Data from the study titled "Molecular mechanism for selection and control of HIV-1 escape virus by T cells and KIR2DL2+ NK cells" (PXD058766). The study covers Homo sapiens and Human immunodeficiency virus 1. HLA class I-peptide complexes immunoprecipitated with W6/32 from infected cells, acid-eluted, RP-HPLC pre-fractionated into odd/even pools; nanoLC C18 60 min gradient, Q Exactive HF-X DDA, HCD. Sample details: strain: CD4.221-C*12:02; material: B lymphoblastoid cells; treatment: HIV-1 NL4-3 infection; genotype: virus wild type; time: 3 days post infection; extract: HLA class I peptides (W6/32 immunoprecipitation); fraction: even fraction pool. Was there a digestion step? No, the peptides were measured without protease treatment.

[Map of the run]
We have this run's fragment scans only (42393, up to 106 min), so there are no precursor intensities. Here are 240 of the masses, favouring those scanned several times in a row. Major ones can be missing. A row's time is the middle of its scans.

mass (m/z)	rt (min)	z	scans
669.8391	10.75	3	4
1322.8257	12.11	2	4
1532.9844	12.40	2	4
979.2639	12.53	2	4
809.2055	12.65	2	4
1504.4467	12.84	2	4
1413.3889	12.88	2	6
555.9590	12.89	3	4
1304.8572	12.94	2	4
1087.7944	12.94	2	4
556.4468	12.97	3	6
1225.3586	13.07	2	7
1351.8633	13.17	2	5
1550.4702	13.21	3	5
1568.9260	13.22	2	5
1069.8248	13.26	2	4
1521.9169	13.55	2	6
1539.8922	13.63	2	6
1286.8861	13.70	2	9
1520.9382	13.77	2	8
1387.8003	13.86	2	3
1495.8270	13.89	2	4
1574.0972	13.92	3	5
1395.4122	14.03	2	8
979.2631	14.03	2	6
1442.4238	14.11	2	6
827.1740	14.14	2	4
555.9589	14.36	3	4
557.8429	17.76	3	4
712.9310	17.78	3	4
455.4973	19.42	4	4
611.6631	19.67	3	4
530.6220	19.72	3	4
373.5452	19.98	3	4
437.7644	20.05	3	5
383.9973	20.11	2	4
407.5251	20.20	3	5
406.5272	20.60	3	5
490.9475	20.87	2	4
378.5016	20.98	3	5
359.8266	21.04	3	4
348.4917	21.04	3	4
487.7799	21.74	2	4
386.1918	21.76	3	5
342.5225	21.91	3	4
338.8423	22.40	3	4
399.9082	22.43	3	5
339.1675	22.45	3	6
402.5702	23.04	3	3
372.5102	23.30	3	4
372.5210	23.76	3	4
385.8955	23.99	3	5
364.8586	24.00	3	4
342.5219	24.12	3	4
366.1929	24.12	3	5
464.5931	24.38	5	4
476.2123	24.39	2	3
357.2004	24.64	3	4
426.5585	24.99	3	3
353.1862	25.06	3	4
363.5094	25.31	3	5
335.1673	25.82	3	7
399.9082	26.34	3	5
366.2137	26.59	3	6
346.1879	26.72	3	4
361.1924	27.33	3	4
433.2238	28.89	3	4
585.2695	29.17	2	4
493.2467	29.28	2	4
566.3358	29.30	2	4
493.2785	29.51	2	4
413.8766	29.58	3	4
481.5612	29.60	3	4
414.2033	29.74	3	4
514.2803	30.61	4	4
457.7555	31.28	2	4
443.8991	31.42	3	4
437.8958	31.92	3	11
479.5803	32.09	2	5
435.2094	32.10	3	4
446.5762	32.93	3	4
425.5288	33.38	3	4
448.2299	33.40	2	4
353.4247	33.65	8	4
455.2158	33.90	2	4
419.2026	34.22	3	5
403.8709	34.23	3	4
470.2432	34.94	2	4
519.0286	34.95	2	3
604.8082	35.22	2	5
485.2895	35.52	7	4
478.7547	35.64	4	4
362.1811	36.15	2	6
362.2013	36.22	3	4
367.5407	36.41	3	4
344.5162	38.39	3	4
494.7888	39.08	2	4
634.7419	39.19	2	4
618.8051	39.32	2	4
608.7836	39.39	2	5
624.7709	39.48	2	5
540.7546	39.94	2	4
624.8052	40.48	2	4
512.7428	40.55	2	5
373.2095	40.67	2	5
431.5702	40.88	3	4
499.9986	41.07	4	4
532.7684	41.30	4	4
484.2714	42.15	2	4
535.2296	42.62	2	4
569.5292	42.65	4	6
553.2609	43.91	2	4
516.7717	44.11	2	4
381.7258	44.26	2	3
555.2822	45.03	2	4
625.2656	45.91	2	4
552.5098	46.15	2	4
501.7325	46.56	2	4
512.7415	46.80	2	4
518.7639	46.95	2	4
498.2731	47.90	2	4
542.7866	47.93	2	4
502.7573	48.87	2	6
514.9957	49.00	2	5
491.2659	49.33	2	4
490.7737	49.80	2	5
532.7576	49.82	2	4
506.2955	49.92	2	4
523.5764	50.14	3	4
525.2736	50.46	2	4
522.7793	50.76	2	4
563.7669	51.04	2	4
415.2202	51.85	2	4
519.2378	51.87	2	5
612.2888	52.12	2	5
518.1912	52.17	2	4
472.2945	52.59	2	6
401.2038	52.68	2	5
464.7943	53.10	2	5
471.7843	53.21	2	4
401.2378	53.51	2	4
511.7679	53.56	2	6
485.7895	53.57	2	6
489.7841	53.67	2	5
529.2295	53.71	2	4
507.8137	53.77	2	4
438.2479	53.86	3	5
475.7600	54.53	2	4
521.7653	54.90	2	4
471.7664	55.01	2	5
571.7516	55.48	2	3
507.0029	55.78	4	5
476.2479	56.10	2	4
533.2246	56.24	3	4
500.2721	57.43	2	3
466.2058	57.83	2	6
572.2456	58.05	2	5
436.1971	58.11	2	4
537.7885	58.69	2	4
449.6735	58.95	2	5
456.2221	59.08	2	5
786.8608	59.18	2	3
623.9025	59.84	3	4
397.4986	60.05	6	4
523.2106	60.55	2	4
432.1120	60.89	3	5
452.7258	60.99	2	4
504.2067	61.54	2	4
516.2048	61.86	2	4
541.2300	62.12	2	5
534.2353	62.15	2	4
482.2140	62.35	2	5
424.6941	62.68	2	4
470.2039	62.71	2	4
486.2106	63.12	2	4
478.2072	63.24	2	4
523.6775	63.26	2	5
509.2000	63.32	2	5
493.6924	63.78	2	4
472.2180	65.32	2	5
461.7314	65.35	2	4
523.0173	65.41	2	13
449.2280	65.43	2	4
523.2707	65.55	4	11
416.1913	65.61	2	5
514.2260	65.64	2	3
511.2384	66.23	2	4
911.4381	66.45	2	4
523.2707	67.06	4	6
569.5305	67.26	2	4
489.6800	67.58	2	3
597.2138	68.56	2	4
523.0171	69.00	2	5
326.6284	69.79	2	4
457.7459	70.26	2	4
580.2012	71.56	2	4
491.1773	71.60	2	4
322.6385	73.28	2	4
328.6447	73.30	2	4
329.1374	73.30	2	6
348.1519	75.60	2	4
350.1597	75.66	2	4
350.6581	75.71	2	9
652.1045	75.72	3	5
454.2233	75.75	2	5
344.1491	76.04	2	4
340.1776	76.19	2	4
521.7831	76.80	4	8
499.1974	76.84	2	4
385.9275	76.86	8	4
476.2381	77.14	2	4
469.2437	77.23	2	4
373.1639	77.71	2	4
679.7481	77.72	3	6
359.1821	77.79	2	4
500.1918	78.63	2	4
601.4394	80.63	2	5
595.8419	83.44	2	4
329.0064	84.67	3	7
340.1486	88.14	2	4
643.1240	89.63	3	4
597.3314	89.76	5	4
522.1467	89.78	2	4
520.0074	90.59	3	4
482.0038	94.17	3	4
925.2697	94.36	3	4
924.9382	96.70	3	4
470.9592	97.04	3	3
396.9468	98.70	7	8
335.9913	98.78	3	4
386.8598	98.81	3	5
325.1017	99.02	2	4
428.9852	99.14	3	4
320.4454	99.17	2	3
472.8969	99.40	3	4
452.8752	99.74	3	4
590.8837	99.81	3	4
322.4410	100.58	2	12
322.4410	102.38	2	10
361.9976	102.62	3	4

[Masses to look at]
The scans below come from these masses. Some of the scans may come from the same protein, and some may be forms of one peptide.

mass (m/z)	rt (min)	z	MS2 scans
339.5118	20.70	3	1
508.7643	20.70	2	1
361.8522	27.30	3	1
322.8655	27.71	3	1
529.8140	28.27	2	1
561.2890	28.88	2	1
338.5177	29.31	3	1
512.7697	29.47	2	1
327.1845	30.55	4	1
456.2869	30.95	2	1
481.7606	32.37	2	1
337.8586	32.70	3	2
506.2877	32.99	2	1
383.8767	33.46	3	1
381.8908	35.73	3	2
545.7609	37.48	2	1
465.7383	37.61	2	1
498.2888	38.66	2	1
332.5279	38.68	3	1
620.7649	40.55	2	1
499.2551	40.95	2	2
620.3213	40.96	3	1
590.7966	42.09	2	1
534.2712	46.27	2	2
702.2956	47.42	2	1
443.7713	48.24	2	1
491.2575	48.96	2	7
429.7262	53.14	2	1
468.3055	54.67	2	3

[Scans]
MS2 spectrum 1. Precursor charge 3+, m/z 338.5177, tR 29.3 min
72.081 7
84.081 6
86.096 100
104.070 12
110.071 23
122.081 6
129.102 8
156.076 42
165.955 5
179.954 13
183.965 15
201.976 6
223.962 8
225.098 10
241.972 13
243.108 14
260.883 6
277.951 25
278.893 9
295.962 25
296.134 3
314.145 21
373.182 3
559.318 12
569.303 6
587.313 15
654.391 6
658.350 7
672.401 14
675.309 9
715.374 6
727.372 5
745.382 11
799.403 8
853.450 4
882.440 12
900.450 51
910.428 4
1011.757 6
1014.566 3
Assigned peaks: {"y1": 156.076, "y2": 243.108, "y3": 314.145, "y7": 799.403, "y8": 900.450, "b5": 587.313, "y2-H2O": 225.098, "y3-H2O": 296.134, "y8-H2O": 882.440, "b5-H2O": 569.303, "a5": 559.318, "internal TRD": 373.182, "immonium L/I": 86.096, "immonium H": 110.071}
Matches: {"LTRDTIASH": 0.99}
Protein: Ras GTPase-activating protein 4 (RASA4, O43374) (or a close relative)

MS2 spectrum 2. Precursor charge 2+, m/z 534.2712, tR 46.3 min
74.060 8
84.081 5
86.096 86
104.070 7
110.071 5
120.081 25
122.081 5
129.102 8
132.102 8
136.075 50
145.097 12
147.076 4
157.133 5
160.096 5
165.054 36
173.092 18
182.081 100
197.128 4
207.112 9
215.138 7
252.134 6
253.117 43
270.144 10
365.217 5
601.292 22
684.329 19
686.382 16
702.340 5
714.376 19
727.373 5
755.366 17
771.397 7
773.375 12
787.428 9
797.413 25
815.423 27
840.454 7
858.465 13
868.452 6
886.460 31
Assigned peaks: {"y1": 182.081, "y2": 253.117, "b5": 601.292, "b6": 714.376, "b7": 815.423, "b8": 886.460, "b7-H2O": 797.413, "b8-H2O": 868.452, "a6": 686.382, "a7": 787.428, "a8": 858.465, "internal TA-CO": 145.097, "internal TA": 173.092, "internal IT-H2O": 197.128, "internal IT": 215.138, "immonium T": 74.060, "immonium L/I": 86.096, "immonium Y": 136.075}
Matches: {"ISRDEITAY": 0.99}
Protein: RAS guanyl-releasing protein 1 (RASGRP1, O95267)

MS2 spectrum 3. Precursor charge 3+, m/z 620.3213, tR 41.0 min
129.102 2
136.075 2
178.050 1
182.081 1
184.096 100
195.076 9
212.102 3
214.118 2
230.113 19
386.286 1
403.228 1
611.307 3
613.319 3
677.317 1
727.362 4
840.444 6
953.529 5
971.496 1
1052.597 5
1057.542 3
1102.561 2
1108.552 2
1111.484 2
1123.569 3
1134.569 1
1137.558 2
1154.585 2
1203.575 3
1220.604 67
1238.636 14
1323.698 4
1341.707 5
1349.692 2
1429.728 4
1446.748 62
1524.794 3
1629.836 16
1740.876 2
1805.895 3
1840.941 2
Assigned peaks: none made
Matches: no reliable match

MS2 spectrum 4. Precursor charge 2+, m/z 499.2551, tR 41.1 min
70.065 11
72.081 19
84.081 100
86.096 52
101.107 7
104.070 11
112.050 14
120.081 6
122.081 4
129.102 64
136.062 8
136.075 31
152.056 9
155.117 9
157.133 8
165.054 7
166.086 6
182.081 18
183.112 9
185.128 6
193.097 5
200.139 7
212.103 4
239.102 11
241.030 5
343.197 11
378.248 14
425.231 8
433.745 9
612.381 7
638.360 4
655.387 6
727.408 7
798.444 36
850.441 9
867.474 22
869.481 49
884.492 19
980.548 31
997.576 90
Assigned peaks: {"y1": 182.081, "y2": 239.102, "b2": 185.128, "a2": 157.133, "immonium K-NH3": 84.081, "immonium L/I": 86.096, "immonium K": 101.107, "immonium Y": 136.075}
Matches: {"IAKLM[+15.9949]GEGY": 0.90}
Protein: E3 ubiquitin-protein ligase CBL-B (CBLB, Q13191)

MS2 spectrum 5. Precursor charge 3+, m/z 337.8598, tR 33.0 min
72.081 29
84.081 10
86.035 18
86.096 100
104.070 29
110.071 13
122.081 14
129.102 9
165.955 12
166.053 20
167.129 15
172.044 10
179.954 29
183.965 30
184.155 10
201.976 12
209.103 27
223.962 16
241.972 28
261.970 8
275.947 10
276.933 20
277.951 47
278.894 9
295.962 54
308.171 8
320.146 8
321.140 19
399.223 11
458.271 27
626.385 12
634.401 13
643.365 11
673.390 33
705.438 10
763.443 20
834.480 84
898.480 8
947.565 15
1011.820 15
Assigned peaks: {"y1": 166.053, "y8": 898.480, "y4-CH4SO": 399.223, "y6-CH4SO": 626.385, "y7-CH4SO": 763.443, "y8-CH4SO": 834.480, "immonium V": 72.081, "immonium K-NH3": 84.081, "immonium L/I": 86.096, "immonium H": 110.071}
Matches: {"IAHVKPSIM[+15.9949]": 0.90}
Protein: Zinc finger and BTB domain-containing protein 2 (ZBTB2, Q8N680)

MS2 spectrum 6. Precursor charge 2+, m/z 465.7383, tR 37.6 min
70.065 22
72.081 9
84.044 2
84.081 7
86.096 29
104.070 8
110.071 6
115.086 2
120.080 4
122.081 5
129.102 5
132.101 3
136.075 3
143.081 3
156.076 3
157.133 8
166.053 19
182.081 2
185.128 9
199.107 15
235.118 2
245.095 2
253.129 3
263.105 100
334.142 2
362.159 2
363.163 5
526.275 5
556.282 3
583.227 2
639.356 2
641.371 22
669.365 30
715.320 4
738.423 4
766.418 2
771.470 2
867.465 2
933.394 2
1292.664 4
Assigned peaks: {"y1": 166.053, "b2": 185.128, "a2": 157.133, "immonium L/I": 86.096, "immonium H": 110.071}
Matches: {"IAASIATHM[+15.9949]": 0.40}
Protein: Protein SCO1 homolog, mitochondrial (SCO1, O75880), if the peptide is right

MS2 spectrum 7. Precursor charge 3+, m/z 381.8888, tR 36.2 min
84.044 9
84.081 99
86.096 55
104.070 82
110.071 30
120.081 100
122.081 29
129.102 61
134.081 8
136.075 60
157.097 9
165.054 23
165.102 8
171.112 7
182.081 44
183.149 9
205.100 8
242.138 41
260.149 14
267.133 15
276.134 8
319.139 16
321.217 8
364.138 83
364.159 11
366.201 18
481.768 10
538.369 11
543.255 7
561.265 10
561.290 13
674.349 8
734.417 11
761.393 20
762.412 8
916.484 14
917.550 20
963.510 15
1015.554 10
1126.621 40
Assigned peaks: {"y1": 182.081, "y2": 319.139, "y4": 561.265, "y5": 674.349, "y7": 916.484, "y8": 1015.554, "y4-H2O": 543.255, "immonium E-H2O": 84.044, "immonium K-NH3": 84.081, "immonium L/I": 86.096, "immonium H": 110.071, "immonium Y": 136.075}
Matches: {"KVNKIEIHY": 0.99}
Protein: Condensin complex subunit 2 (NCAPH, Q15003)

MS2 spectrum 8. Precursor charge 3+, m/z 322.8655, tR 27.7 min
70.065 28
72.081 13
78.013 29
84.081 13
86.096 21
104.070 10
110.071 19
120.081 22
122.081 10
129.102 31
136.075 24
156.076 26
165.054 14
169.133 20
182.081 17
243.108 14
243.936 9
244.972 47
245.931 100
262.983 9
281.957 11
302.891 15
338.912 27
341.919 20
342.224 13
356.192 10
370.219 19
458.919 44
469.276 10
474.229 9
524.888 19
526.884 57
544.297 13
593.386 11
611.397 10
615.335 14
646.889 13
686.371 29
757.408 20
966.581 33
Assigned peaks: {"y1": 156.076, "y2": 243.108, "y3": 356.192, "y4": 469.276, "b4": 370.219, "b6": 611.397, "b6-H2O": 593.386, "a4": 342.224, "precursor": 966.581, "immonium K-NH3": 84.081, "immonium L/I": 86.096, "immonium H": 110.071}
Matches: {"RAAAKLLSH": 0.99}
Protein: Protein phosphatase 1 regulatory inhibitor subunit 16B (PPP1R16B, Q96T49)

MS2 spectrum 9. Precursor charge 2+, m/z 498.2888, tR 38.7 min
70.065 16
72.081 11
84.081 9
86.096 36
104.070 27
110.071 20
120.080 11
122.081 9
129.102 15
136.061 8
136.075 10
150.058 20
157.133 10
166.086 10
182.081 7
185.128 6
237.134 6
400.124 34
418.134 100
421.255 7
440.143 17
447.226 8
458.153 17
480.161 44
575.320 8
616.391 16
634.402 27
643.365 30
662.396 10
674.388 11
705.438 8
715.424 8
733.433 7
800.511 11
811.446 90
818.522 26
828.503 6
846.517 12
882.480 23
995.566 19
Assigned peaks: {"y1": 150.058, "y4": 447.226, "y5": 575.320, "y6": 674.388, "y7": 811.446, "y8": 882.480, "b2": 185.128, "b4": 421.255, "b7": 733.433, "b8": 846.517, "b7-H2O": 715.424, "b8-H2O": 828.503, "a2": 157.133, "a7": 705.438, "a8": 818.522, "precursor": 995.566, "immonium P": 70.065, "immonium V": 72.081, "immonium K-NH3": 84.081, "immonium L/I": 86.096, "immonium H": 110.071}
Matches: {"IAHVKPSIM": 0.99}
Protein: Zinc finger and BTB domain-containing protein 2 (ZBTB2, Q8N680)

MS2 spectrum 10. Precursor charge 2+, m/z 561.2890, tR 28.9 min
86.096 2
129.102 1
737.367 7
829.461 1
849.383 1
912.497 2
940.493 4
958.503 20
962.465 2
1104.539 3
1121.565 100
Assigned peaks: {"y5": 737.367, "b8": 940.493, "y6-NH3": 849.383, "y7-NH3": 962.465, "a8": 912.497, "precursor": 1121.565, "immonium L/I": 86.096}
Matches: {"AAIERRNEY": 0.90}
Protein: Ninein (NIN, Q8N4C6)

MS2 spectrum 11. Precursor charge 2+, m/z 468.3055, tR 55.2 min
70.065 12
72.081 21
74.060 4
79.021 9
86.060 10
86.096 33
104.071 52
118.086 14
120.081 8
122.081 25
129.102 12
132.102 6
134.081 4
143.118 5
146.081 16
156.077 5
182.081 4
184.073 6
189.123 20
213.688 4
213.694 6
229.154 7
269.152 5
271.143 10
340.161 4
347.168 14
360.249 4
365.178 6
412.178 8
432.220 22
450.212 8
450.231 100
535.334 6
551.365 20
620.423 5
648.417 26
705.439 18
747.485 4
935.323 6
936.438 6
Assigned peaks: {"y1": 118.086, "y2": 189.123, "b5": 551.365, "b6": 648.417, "b7": 747.485, "a6": 620.423, "immonium P": 70.065, "immonium V": 72.081, "immonium L/I": 86.096}
Matches: {"IARIPPVAV": 0.98}
Protein: Chromodomain-helicase-DNA-binding protein 4 (CHD4, Q14839)

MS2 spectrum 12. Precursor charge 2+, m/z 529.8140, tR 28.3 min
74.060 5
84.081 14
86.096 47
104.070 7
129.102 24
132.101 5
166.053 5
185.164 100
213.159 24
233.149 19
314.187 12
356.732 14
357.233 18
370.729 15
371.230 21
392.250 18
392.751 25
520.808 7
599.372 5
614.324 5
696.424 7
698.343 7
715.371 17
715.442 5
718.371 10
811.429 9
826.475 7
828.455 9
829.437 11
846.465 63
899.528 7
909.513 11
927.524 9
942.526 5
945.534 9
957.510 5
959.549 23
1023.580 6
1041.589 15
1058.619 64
Assigned peaks: {"y1": 132.101, "y2": 233.149, "y6": 718.371, "y7": 846.465, "y8": 959.549, "b2": 213.159, "b7": 826.475, "b8": 927.524, "y7-H2O": 828.455, "y7-NH3": 829.437, "y8-NH3": 942.526, "b8-H2O": 909.513, "a2": 185.164, "a8": 899.528, "precursor-H2O^2": 520.808, "precursor": 1058.619, "immonium T": 74.060, "immonium K-NH3": 84.081, "immonium L/I": 86.096}
Matches: {"VIKKDNQTL": 0.99}
Protein: Vesicle transport protein USE1 (USE1, Q9NZ43)

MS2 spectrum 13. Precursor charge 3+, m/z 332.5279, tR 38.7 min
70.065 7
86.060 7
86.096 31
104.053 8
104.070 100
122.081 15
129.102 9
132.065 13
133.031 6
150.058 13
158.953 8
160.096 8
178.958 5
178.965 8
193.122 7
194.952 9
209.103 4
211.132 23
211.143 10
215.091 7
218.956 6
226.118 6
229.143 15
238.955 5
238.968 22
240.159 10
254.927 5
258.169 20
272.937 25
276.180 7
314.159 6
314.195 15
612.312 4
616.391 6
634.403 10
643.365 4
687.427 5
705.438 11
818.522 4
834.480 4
Assigned peaks: {"y1": 150.058, "b4^2": 211.132, "immonium P": 70.065, "immonium L/I": 86.096, "immonium M": 104.053}
Matches: {"IAHVKPSIM": 0.90}
Protein: Zinc finger and BTB domain-containing protein 2 (ZBTB2, Q8N680)

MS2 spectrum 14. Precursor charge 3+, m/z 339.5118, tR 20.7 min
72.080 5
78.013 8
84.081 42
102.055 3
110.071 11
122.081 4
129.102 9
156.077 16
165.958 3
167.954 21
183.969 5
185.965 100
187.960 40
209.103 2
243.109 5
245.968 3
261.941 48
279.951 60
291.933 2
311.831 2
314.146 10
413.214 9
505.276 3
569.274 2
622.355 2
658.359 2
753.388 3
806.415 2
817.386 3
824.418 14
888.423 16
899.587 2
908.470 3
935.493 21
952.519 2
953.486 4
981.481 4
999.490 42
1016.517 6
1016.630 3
Assigned peaks: {"y1": 156.077, "y2": 243.109, "y3": 314.146, "y4": 413.214, "y7": 817.386, "y8": 888.423, "y7-CH4SO": 753.388, "precursor": 1016.517, "immonium V": 72.080, "immonium K-NH3": 84.081, "immonium E": 102.055, "immonium H": 110.071}
Matches: {"KAM[+15.9949]EKVASH": 0.90}
Protein: Rho guanine nucleotide exchange factor TIAM2 (TIAM2, Q8IVF5)

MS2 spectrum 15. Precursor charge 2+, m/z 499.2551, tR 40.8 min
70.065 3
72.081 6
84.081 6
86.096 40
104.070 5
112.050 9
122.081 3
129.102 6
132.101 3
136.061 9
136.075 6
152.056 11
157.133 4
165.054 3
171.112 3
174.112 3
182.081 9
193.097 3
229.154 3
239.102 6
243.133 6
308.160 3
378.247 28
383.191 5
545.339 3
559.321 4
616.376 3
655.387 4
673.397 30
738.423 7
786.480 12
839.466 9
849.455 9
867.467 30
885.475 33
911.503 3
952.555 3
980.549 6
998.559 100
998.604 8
Assigned peaks: {"y1": 182.081, "y2": 239.102, "a2": 157.133, "immonium K-NH3": 84.081, "immonium L/I": 86.096, "immonium Y": 136.075}
Matches: {"IAKLM[+15.9949]GEGY": 0.90}
Protein: E3 ubiquitin-protein ligase CBL-B (CBLB, Q13191)

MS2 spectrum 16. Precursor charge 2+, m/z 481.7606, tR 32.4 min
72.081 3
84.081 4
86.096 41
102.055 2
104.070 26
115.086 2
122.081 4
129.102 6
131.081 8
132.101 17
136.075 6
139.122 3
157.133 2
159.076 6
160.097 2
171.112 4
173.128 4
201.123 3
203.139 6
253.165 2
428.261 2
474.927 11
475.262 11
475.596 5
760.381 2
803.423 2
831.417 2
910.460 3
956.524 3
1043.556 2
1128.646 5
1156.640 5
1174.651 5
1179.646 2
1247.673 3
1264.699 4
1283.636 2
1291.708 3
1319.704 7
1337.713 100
Assigned peaks: {"y1": 132.101, "y2": 203.139, "b2": 201.123, "b7": 760.381, "b8": 831.417, "a2": 173.128, "a8": 803.423, "immonium K-NH3": 84.081, "immonium L/I": 86.096, "immonium E": 102.055}
Matches: {"LSKQSESAI": 0.90}
Protein: Choline/ethanolamine transporter FLVCR1 (FLVCR1, Q9Y5Y0)

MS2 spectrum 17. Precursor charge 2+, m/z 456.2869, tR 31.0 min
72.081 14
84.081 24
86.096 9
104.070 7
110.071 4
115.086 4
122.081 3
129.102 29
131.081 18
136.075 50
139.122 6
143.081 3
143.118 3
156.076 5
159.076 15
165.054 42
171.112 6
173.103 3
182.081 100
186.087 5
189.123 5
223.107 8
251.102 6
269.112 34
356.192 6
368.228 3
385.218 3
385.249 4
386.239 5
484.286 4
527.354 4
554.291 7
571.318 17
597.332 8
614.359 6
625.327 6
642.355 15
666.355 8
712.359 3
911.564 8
Assigned peaks: {"y2": 189.123, "y5": 527.354, "y7^2": 385.249, "b2": 143.081, "b4": 385.218, "y2-H2O": 171.112, "a2": 115.086, "precursor": 911.564, "immonium V": 72.081, "immonium K-NH3": 84.081, "immonium L/I": 86.096}
Matches: {"AAKNPKIAV": 0.90}
Protein: Chromodomain-helicase-DNA-binding protein 4 (CHD4, Q14839)

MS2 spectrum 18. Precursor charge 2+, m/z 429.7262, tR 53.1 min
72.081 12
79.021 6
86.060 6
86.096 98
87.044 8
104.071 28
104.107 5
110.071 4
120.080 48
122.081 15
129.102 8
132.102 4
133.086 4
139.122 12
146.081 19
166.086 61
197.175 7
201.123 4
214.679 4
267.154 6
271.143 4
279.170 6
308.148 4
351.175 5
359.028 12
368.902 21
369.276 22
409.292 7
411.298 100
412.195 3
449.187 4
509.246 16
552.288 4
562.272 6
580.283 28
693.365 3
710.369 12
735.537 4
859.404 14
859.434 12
Assigned peaks: {"y1": 166.086, "y2": 279.170, "b6": 509.246, "b7": 580.283, "b8": 693.365, "b7-H2O": 562.272, "a7": 552.288, "immonium V": 72.081, "immonium L/I": 86.096, "immonium H": 110.071, "immonium F": 120.080}
Matches: {"HSAGVGAIF": 0.90}
Protein: Retinoic acid receptor RXR-beta (RXRB, P28702) (or a close relative)

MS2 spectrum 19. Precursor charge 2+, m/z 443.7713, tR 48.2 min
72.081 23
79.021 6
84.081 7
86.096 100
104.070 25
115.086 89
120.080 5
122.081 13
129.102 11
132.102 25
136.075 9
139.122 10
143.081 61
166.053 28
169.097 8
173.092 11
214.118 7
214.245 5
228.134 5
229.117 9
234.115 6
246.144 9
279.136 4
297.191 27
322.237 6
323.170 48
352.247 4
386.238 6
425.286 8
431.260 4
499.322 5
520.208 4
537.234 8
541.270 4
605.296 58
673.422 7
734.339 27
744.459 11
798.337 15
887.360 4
Assigned peaks: {"y1": 132.102, "y2": 246.144, "y6": 673.422, "y7": 744.459, "b2": 143.081, "b3": 214.118, "y2-H2O": 228.134, "y2-NH3": 229.117, "a2": 115.086, "internal ASKV": 386.238, "immonium V": 72.081, "immonium K-NH3": 84.081, "immonium L/I": 86.096}
Matches: {"AAASKVLNL": 0.98}
Protein: Guanylate cyclase soluble subunit beta-1 (GUCY1B1, Q02153)

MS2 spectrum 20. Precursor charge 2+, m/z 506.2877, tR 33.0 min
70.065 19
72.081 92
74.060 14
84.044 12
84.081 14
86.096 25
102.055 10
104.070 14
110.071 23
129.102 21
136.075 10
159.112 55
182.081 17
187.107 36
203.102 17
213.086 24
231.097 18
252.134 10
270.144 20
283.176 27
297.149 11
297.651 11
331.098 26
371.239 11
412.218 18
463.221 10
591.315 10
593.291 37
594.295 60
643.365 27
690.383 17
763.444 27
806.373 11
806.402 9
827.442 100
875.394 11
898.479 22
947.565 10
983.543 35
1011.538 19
Against scan 9, the neutral mass is about 16.00 Da heavier. Shifted by that mass: that scan's y4 to 463.221, y5 to 591.315, y6 to 690.383, y7 to 827.442, y8 to 898.479.
Assigned peaks: {"y4": 463.221, "y5": 591.315, "y6": 690.383, "y7": 827.442, "y8": 898.479, "y1-CH4SO": 102.055, "y7-CH4SO": 763.444, "immonium P": 70.065, "immonium V": 72.081, "immonium K-NH3": 84.081, "immonium L/I": 86.096, "immonium H": 110.071}
Matches: {"IAHVKPSIM[+15.9949]": 0.98}
Protein: Zinc finger and BTB domain-containing protein 2 (ZBTB2, Q8N680)

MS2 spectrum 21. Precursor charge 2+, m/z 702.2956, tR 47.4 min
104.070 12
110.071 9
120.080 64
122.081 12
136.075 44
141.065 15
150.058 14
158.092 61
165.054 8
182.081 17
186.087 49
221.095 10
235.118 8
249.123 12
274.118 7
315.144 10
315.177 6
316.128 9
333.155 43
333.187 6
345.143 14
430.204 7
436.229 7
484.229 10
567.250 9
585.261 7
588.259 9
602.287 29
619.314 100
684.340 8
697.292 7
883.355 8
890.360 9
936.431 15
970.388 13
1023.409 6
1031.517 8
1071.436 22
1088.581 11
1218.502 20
Assigned peaks: {"y1": 182.081, "y2": 345.143, "y5": 697.292, "y7": 883.355, "y8": 970.388, "y9": 1071.436, "y10": 1218.502, "b2": 186.087, "b3": 333.155, "b3-H2O": 315.144, "b3-NH3": 316.128, "a2": 158.092, "internal FT": 249.123, "immonium H": 110.071, "immonium F": 120.080, "immonium Y": 136.075}
Matches: {"NAFTSGEHTNYY": 0.99}
Protein: Insulin-degrading enzyme (IDE, P14735)

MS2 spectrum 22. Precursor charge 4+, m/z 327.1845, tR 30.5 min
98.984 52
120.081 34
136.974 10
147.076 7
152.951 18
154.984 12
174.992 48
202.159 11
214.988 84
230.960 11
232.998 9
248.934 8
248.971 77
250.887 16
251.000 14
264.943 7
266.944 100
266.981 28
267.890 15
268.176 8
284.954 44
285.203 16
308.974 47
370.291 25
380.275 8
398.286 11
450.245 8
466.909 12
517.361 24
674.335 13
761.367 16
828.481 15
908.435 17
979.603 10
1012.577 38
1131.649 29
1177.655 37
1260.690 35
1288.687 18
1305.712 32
Assigned peaks: {"y1": 147.076, "y3": 450.245, "y5": 674.335, "y6": 761.367, "y7": 908.435, "b2": 285.203, "b3": 398.286, "b8": 1012.577, "b2-NH3": 268.176, "b3-H2O": 380.275, "a3": 370.291, "precursor": 1305.712, "immonium F": 120.081}
Matches: {"RKLFSSHRFQ": 0.99}
Protein: Voltage-gated hydrogen channel 1 (HVCN1, Q96D96)

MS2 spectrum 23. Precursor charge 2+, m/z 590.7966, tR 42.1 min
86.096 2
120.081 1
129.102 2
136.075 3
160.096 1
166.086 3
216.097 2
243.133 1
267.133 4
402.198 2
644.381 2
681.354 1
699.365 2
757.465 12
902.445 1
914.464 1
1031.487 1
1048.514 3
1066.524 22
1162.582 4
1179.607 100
Assigned peaks: {"y1": 166.086, "y2": 267.133, "b4": 402.198, "b7": 699.365, "b9": 914.464, "b7-H2O": 681.354, "immonium F": 120.081}
Matches: {"ASKDPTVSQTF": 0.90}
Protein: General transcription factor 3C polypeptide 4 (GTF3C4, Q9UKN8)

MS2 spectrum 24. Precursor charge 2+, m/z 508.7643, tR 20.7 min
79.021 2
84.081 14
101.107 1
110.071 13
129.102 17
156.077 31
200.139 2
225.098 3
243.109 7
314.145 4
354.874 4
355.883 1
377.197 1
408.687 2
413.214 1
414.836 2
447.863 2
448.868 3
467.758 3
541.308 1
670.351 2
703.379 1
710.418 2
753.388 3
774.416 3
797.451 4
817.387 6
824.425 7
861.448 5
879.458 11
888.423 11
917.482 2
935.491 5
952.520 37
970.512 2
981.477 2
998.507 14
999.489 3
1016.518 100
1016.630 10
The same neutral mass as scan 14, at another charge and at about the same time. Recurring here: that scan's y1, y2, y3, y4, y7 and y8.
Assigned peaks: {"y1": 156.077, "y2": 243.109, "y3": 314.145, "y4": 413.214, "y5": 541.308, "y6": 670.351, "y7": 817.387, "y8": 888.423, "b2": 200.139, "b6": 703.379, "b7": 774.416, "b8": 861.448, "y2-H2O": 225.098, "y7-CH4SO": 753.388, "y8-CH4SO": 824.425, "b7-CH4SO": 710.418, "b8-CH4SO": 797.451, "a1": 101.107, "precursor": 1016.518, "immonium K-NH3": 84.081, "immonium H": 110.071}
Matches: {"KAM[+15.9949]EKVASH": 0.99}
Protein: Rho guanine nucleotide exchange factor TIAM2 (TIAM2, Q8IVF5)

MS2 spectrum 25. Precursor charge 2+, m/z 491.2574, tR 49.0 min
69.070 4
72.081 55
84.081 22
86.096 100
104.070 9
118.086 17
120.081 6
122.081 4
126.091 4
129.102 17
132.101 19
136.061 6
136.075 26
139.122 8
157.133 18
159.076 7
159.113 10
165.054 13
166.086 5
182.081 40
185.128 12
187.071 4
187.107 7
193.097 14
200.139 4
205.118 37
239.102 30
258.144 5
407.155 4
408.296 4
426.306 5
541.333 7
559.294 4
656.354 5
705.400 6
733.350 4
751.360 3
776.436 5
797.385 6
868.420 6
Against scan 4, this peptide measures about 16.00 Da lighter. The peaks in common include that scan's b2, y1 and y2.
Assigned peaks: {"y1": 182.081, "y2": 239.102, "y7": 797.385, "y8": 868.420, "b2": 185.128, "b4": 426.306, "y4-H2O": 407.155, "b4-H2O": 408.296, "a2": 157.133, "internal GE-CO": 159.076, "internal GE": 187.071, "internal AK": 200.139, "immonium K-NH3": 84.081, "immonium L/I": 86.096, "immonium Y": 136.075}
Matches: {"IAKLMGEGY": 0.99}
Protein: E3 ubiquitin-protein ligase CBL-B (CBLB, Q13191)

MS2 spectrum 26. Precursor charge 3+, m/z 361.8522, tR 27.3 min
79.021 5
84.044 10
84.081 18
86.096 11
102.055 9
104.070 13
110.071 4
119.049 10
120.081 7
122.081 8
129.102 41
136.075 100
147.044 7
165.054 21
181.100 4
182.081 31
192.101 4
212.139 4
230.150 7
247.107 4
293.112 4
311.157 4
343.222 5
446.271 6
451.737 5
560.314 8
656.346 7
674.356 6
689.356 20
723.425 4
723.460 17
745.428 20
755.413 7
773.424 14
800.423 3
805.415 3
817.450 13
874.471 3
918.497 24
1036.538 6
Assigned peaks: {"y1": 182.081, "b6": 674.356, "b7": 773.424, "b8^2": 451.737, "y2-H2O": 293.112, "b6-H2O": 656.346, "b7-H2O": 755.413, "a7": 745.428, "immonium E-H2O": 84.044, "immonium K-NH3": 84.081, "immonium E": 102.055, "immonium Y": 136.075}
Matches: {"KSRNSTVEY": 0.90}
Protein: Sortilin-related receptor (SORL1, Q92673)

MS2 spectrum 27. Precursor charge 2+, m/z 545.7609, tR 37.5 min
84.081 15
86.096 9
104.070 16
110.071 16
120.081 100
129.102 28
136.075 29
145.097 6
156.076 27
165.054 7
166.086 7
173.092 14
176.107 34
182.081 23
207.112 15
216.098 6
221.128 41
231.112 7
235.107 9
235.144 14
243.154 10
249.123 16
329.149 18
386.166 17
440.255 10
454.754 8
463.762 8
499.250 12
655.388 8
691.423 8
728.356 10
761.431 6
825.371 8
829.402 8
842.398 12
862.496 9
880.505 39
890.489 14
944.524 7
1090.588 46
Assigned peaks: {"y1": 156.076, "y3": 386.166, "y4": 499.250, "y6": 728.356, "y7": 842.398, "b2": 249.123, "y7-NH3": 825.371, "b2-H2O": 231.112, "a2": 221.128, "immonium L/I": 86.096, "immonium H": 110.071, "immonium F": 120.081}
Matches: {"FTNTQITEH": 0.99}
Protein: Condensin complex subunit 2 (NCAPH, Q15003)

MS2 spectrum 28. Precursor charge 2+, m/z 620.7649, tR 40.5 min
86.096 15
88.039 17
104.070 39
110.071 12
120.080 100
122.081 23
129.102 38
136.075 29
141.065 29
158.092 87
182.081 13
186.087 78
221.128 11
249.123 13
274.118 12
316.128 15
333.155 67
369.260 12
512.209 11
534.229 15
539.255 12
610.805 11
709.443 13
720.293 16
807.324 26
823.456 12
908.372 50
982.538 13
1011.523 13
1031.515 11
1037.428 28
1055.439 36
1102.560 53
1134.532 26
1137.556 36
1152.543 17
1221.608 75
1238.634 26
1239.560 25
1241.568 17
Against scan 21, the neutral mass is about 163.06 Da lighter. Recurring here: that scan's b2, b3 and y1. Shifted by that mass: scan 21's y5 to 534.229 (y4 here), y7 to 720.293 (y6 here), y8 to 807.324 (y7 here), y9 to 908.372 (y8 here), y10 to 1055.439 (y9 here).
Assigned peaks: {"y1": 182.081, "y4": 534.229, "y6": 720.293, "y7": 807.324, "y8": 908.372, "y9": 1055.439, "b2": 186.087, "b3": 333.155, "y9-H2O": 1037.428, "b3-NH3": 316.128, "a2": 158.092, "internal FT-CO": 221.128, "internal FT": 249.123, "immonium H": 110.071, "immonium F": 120.080, "immonium Y": 136.075}
Matches: {"NAFTSGEHTNY": 0.99}
Protein: Insulin-degrading enzyme (IDE, P14735)

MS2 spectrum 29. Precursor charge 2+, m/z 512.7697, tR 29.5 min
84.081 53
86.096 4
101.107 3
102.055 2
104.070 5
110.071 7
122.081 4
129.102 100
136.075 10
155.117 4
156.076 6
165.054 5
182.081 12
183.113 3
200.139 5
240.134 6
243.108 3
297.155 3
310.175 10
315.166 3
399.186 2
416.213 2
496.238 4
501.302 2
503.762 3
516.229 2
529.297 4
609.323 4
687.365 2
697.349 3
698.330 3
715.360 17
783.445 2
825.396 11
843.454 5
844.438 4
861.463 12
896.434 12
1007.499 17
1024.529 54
Assigned peaks: {"y1": 182.081, "y2": 310.175, "y4": 496.238, "y5": 609.323, "y7": 825.396, "y8": 896.434, "b2": 200.139, "b4": 416.213, "b5": 529.297, "b7": 715.360, "b8": 843.454, "b2-NH3": 183.113, "b4-NH3": 399.186, "b7-H2O": 697.349, "b7-NH3": 698.330, "a1": 101.107, "a5": 501.302, "a7": 687.365, "precursor-H2O^2": 503.762, "precursor": 1024.529, "internal GEK-H2O": 297.155, "internal GEK": 315.166, "immonium K-NH3": 84.081, "immonium L/I": 86.096, "immonium E": 102.055, "immonium Y": 136.075}
Matches: {"KASEIGEKY": 0.99}
Protein: Little elongation complex subunit 1 (ICE1, Q9Y2F5)

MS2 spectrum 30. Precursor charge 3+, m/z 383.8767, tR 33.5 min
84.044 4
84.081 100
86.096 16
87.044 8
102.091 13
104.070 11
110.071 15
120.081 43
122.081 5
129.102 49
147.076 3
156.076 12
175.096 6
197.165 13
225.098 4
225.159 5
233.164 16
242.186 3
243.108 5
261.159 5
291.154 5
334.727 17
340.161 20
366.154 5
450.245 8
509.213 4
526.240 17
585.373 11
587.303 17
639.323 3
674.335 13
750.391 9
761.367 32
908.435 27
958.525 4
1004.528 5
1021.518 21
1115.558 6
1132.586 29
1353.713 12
Compared with scan 22, the neutral mass is about 156.10 Da lighter. Recurring here: scan 22's y1, y3, y5, y6 and y7. Shifted by that mass: scan 22's b3 to 242.186 (b2 here).
Assigned peaks: {"y1": 147.076, "y3": 450.245, "y4": 587.303, "y5": 674.335, "y6": 761.367, "y7": 908.435, "y8": 1021.518, "b2": 242.186, "b2-NH3": 225.159, "immonium Q-NH3": 84.044, "immonium K-NH3": 84.081, "immonium L/I": 86.096, "immonium H": 110.071, "immonium F": 120.081}
Matches: {"KLFSSHRFQ": 0.99}
Protein: Voltage-gated hydrogen channel 1 (HVCN1, Q96D96)

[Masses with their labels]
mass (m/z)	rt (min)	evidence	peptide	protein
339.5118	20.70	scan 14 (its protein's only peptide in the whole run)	KAM[+15.9949]EKVASH	TIAM2 (rests on one peptide)
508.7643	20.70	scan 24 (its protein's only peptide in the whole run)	KAM[+15.9949]EKVASH	TIAM2 (rests on one peptide)
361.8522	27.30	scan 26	KSRNSTVEY	SORL1
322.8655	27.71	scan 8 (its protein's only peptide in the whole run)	RAAAKLLSH	PPP1R16B (rests on one peptide)
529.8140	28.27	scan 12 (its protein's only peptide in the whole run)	VIKKDNQTL	USE1 (rests on one peptide)
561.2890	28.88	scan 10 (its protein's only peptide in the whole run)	AAIERRNEY	NIN (rests on one peptide)
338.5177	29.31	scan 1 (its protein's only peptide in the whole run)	LTRDTIASH	RASA4 (or a close relative) (rests on one peptide)
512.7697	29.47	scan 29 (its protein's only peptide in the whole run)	KASEIGEKY	ICE1 (rests on one peptide)
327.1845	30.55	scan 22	RKLFSSHRFQ	HVCN1
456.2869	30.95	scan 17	AAKNPKIAV	CHD4
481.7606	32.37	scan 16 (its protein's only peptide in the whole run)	LSKQSESAI	FLVCR1 (rests on one peptide)
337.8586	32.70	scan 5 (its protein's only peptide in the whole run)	IAHVKPSIM[+15.9949]	ZBTB2 (rests on one peptide)
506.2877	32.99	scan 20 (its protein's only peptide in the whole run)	IAHVKPSIM[+15.9949]	ZBTB2 (rests on one peptide)
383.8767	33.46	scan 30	KLFSSHRFQ	HVCN1
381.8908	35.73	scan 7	KVNKIEIHY	NCAPH
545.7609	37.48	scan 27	FTNTQITEH	NCAPH
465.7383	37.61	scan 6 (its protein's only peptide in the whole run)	IAASIATHM[+15.9949] (only a guess)	SCO1, if the peptide is right (rests on one peptide)
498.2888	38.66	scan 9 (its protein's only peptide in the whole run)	IAHVKPSIM	ZBTB2 (rests on one peptide)
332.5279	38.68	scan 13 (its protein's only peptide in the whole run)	IAHVKPSIM	ZBTB2 (rests on one peptide)
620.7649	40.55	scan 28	NAFTSGEHTNY	IDE
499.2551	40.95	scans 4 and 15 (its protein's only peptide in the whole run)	IAKLM[+15.9949]GEGY	CBLB (rests on one peptide)
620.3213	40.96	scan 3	no label	-
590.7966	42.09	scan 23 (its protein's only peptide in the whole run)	ASKDPTVSQTF	GTF3C4 (rests on one peptide)
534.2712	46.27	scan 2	ISRDEITAY	RASGRP1
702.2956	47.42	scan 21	NAFTSGEHTNYY	IDE
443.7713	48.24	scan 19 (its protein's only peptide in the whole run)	AAASKVLNL	GUCY1B1 (rests on one peptide)
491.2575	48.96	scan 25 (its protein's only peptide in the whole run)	IAKLMGEGY	CBLB (rests on one peptide)
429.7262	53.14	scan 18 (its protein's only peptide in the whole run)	HSAGVGAIF	RXRB (or a close relative) (rests on one peptide)
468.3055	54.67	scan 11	IARIPPVAV	CHD4

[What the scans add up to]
- Scans 7 and 27: 2 peptides of Condensin complex subunit 2 (NCAPH, Q15003). These scans cover residues 102-110 and 627-635 of its 741 residues.
- Scans 11 and 17: 2 peptides of Chromodomain-helicase-DNA-binding protein 4 (CHD4, Q14839). These scans cover residues 190-198 and 1875-1883 of its 1912 residues.
- Scans 21 and 28: 2 peptides of Insulin-degrading enzyme (IDE, P14735). These scans cover residues 139-150 of its 1019 residues.
- Scans 22 and 30: 2 peptides of Voltage-gated hydrogen channel 1 (HVCN1, Q96D96). These scans cover residues 93-102 of its 273 residues.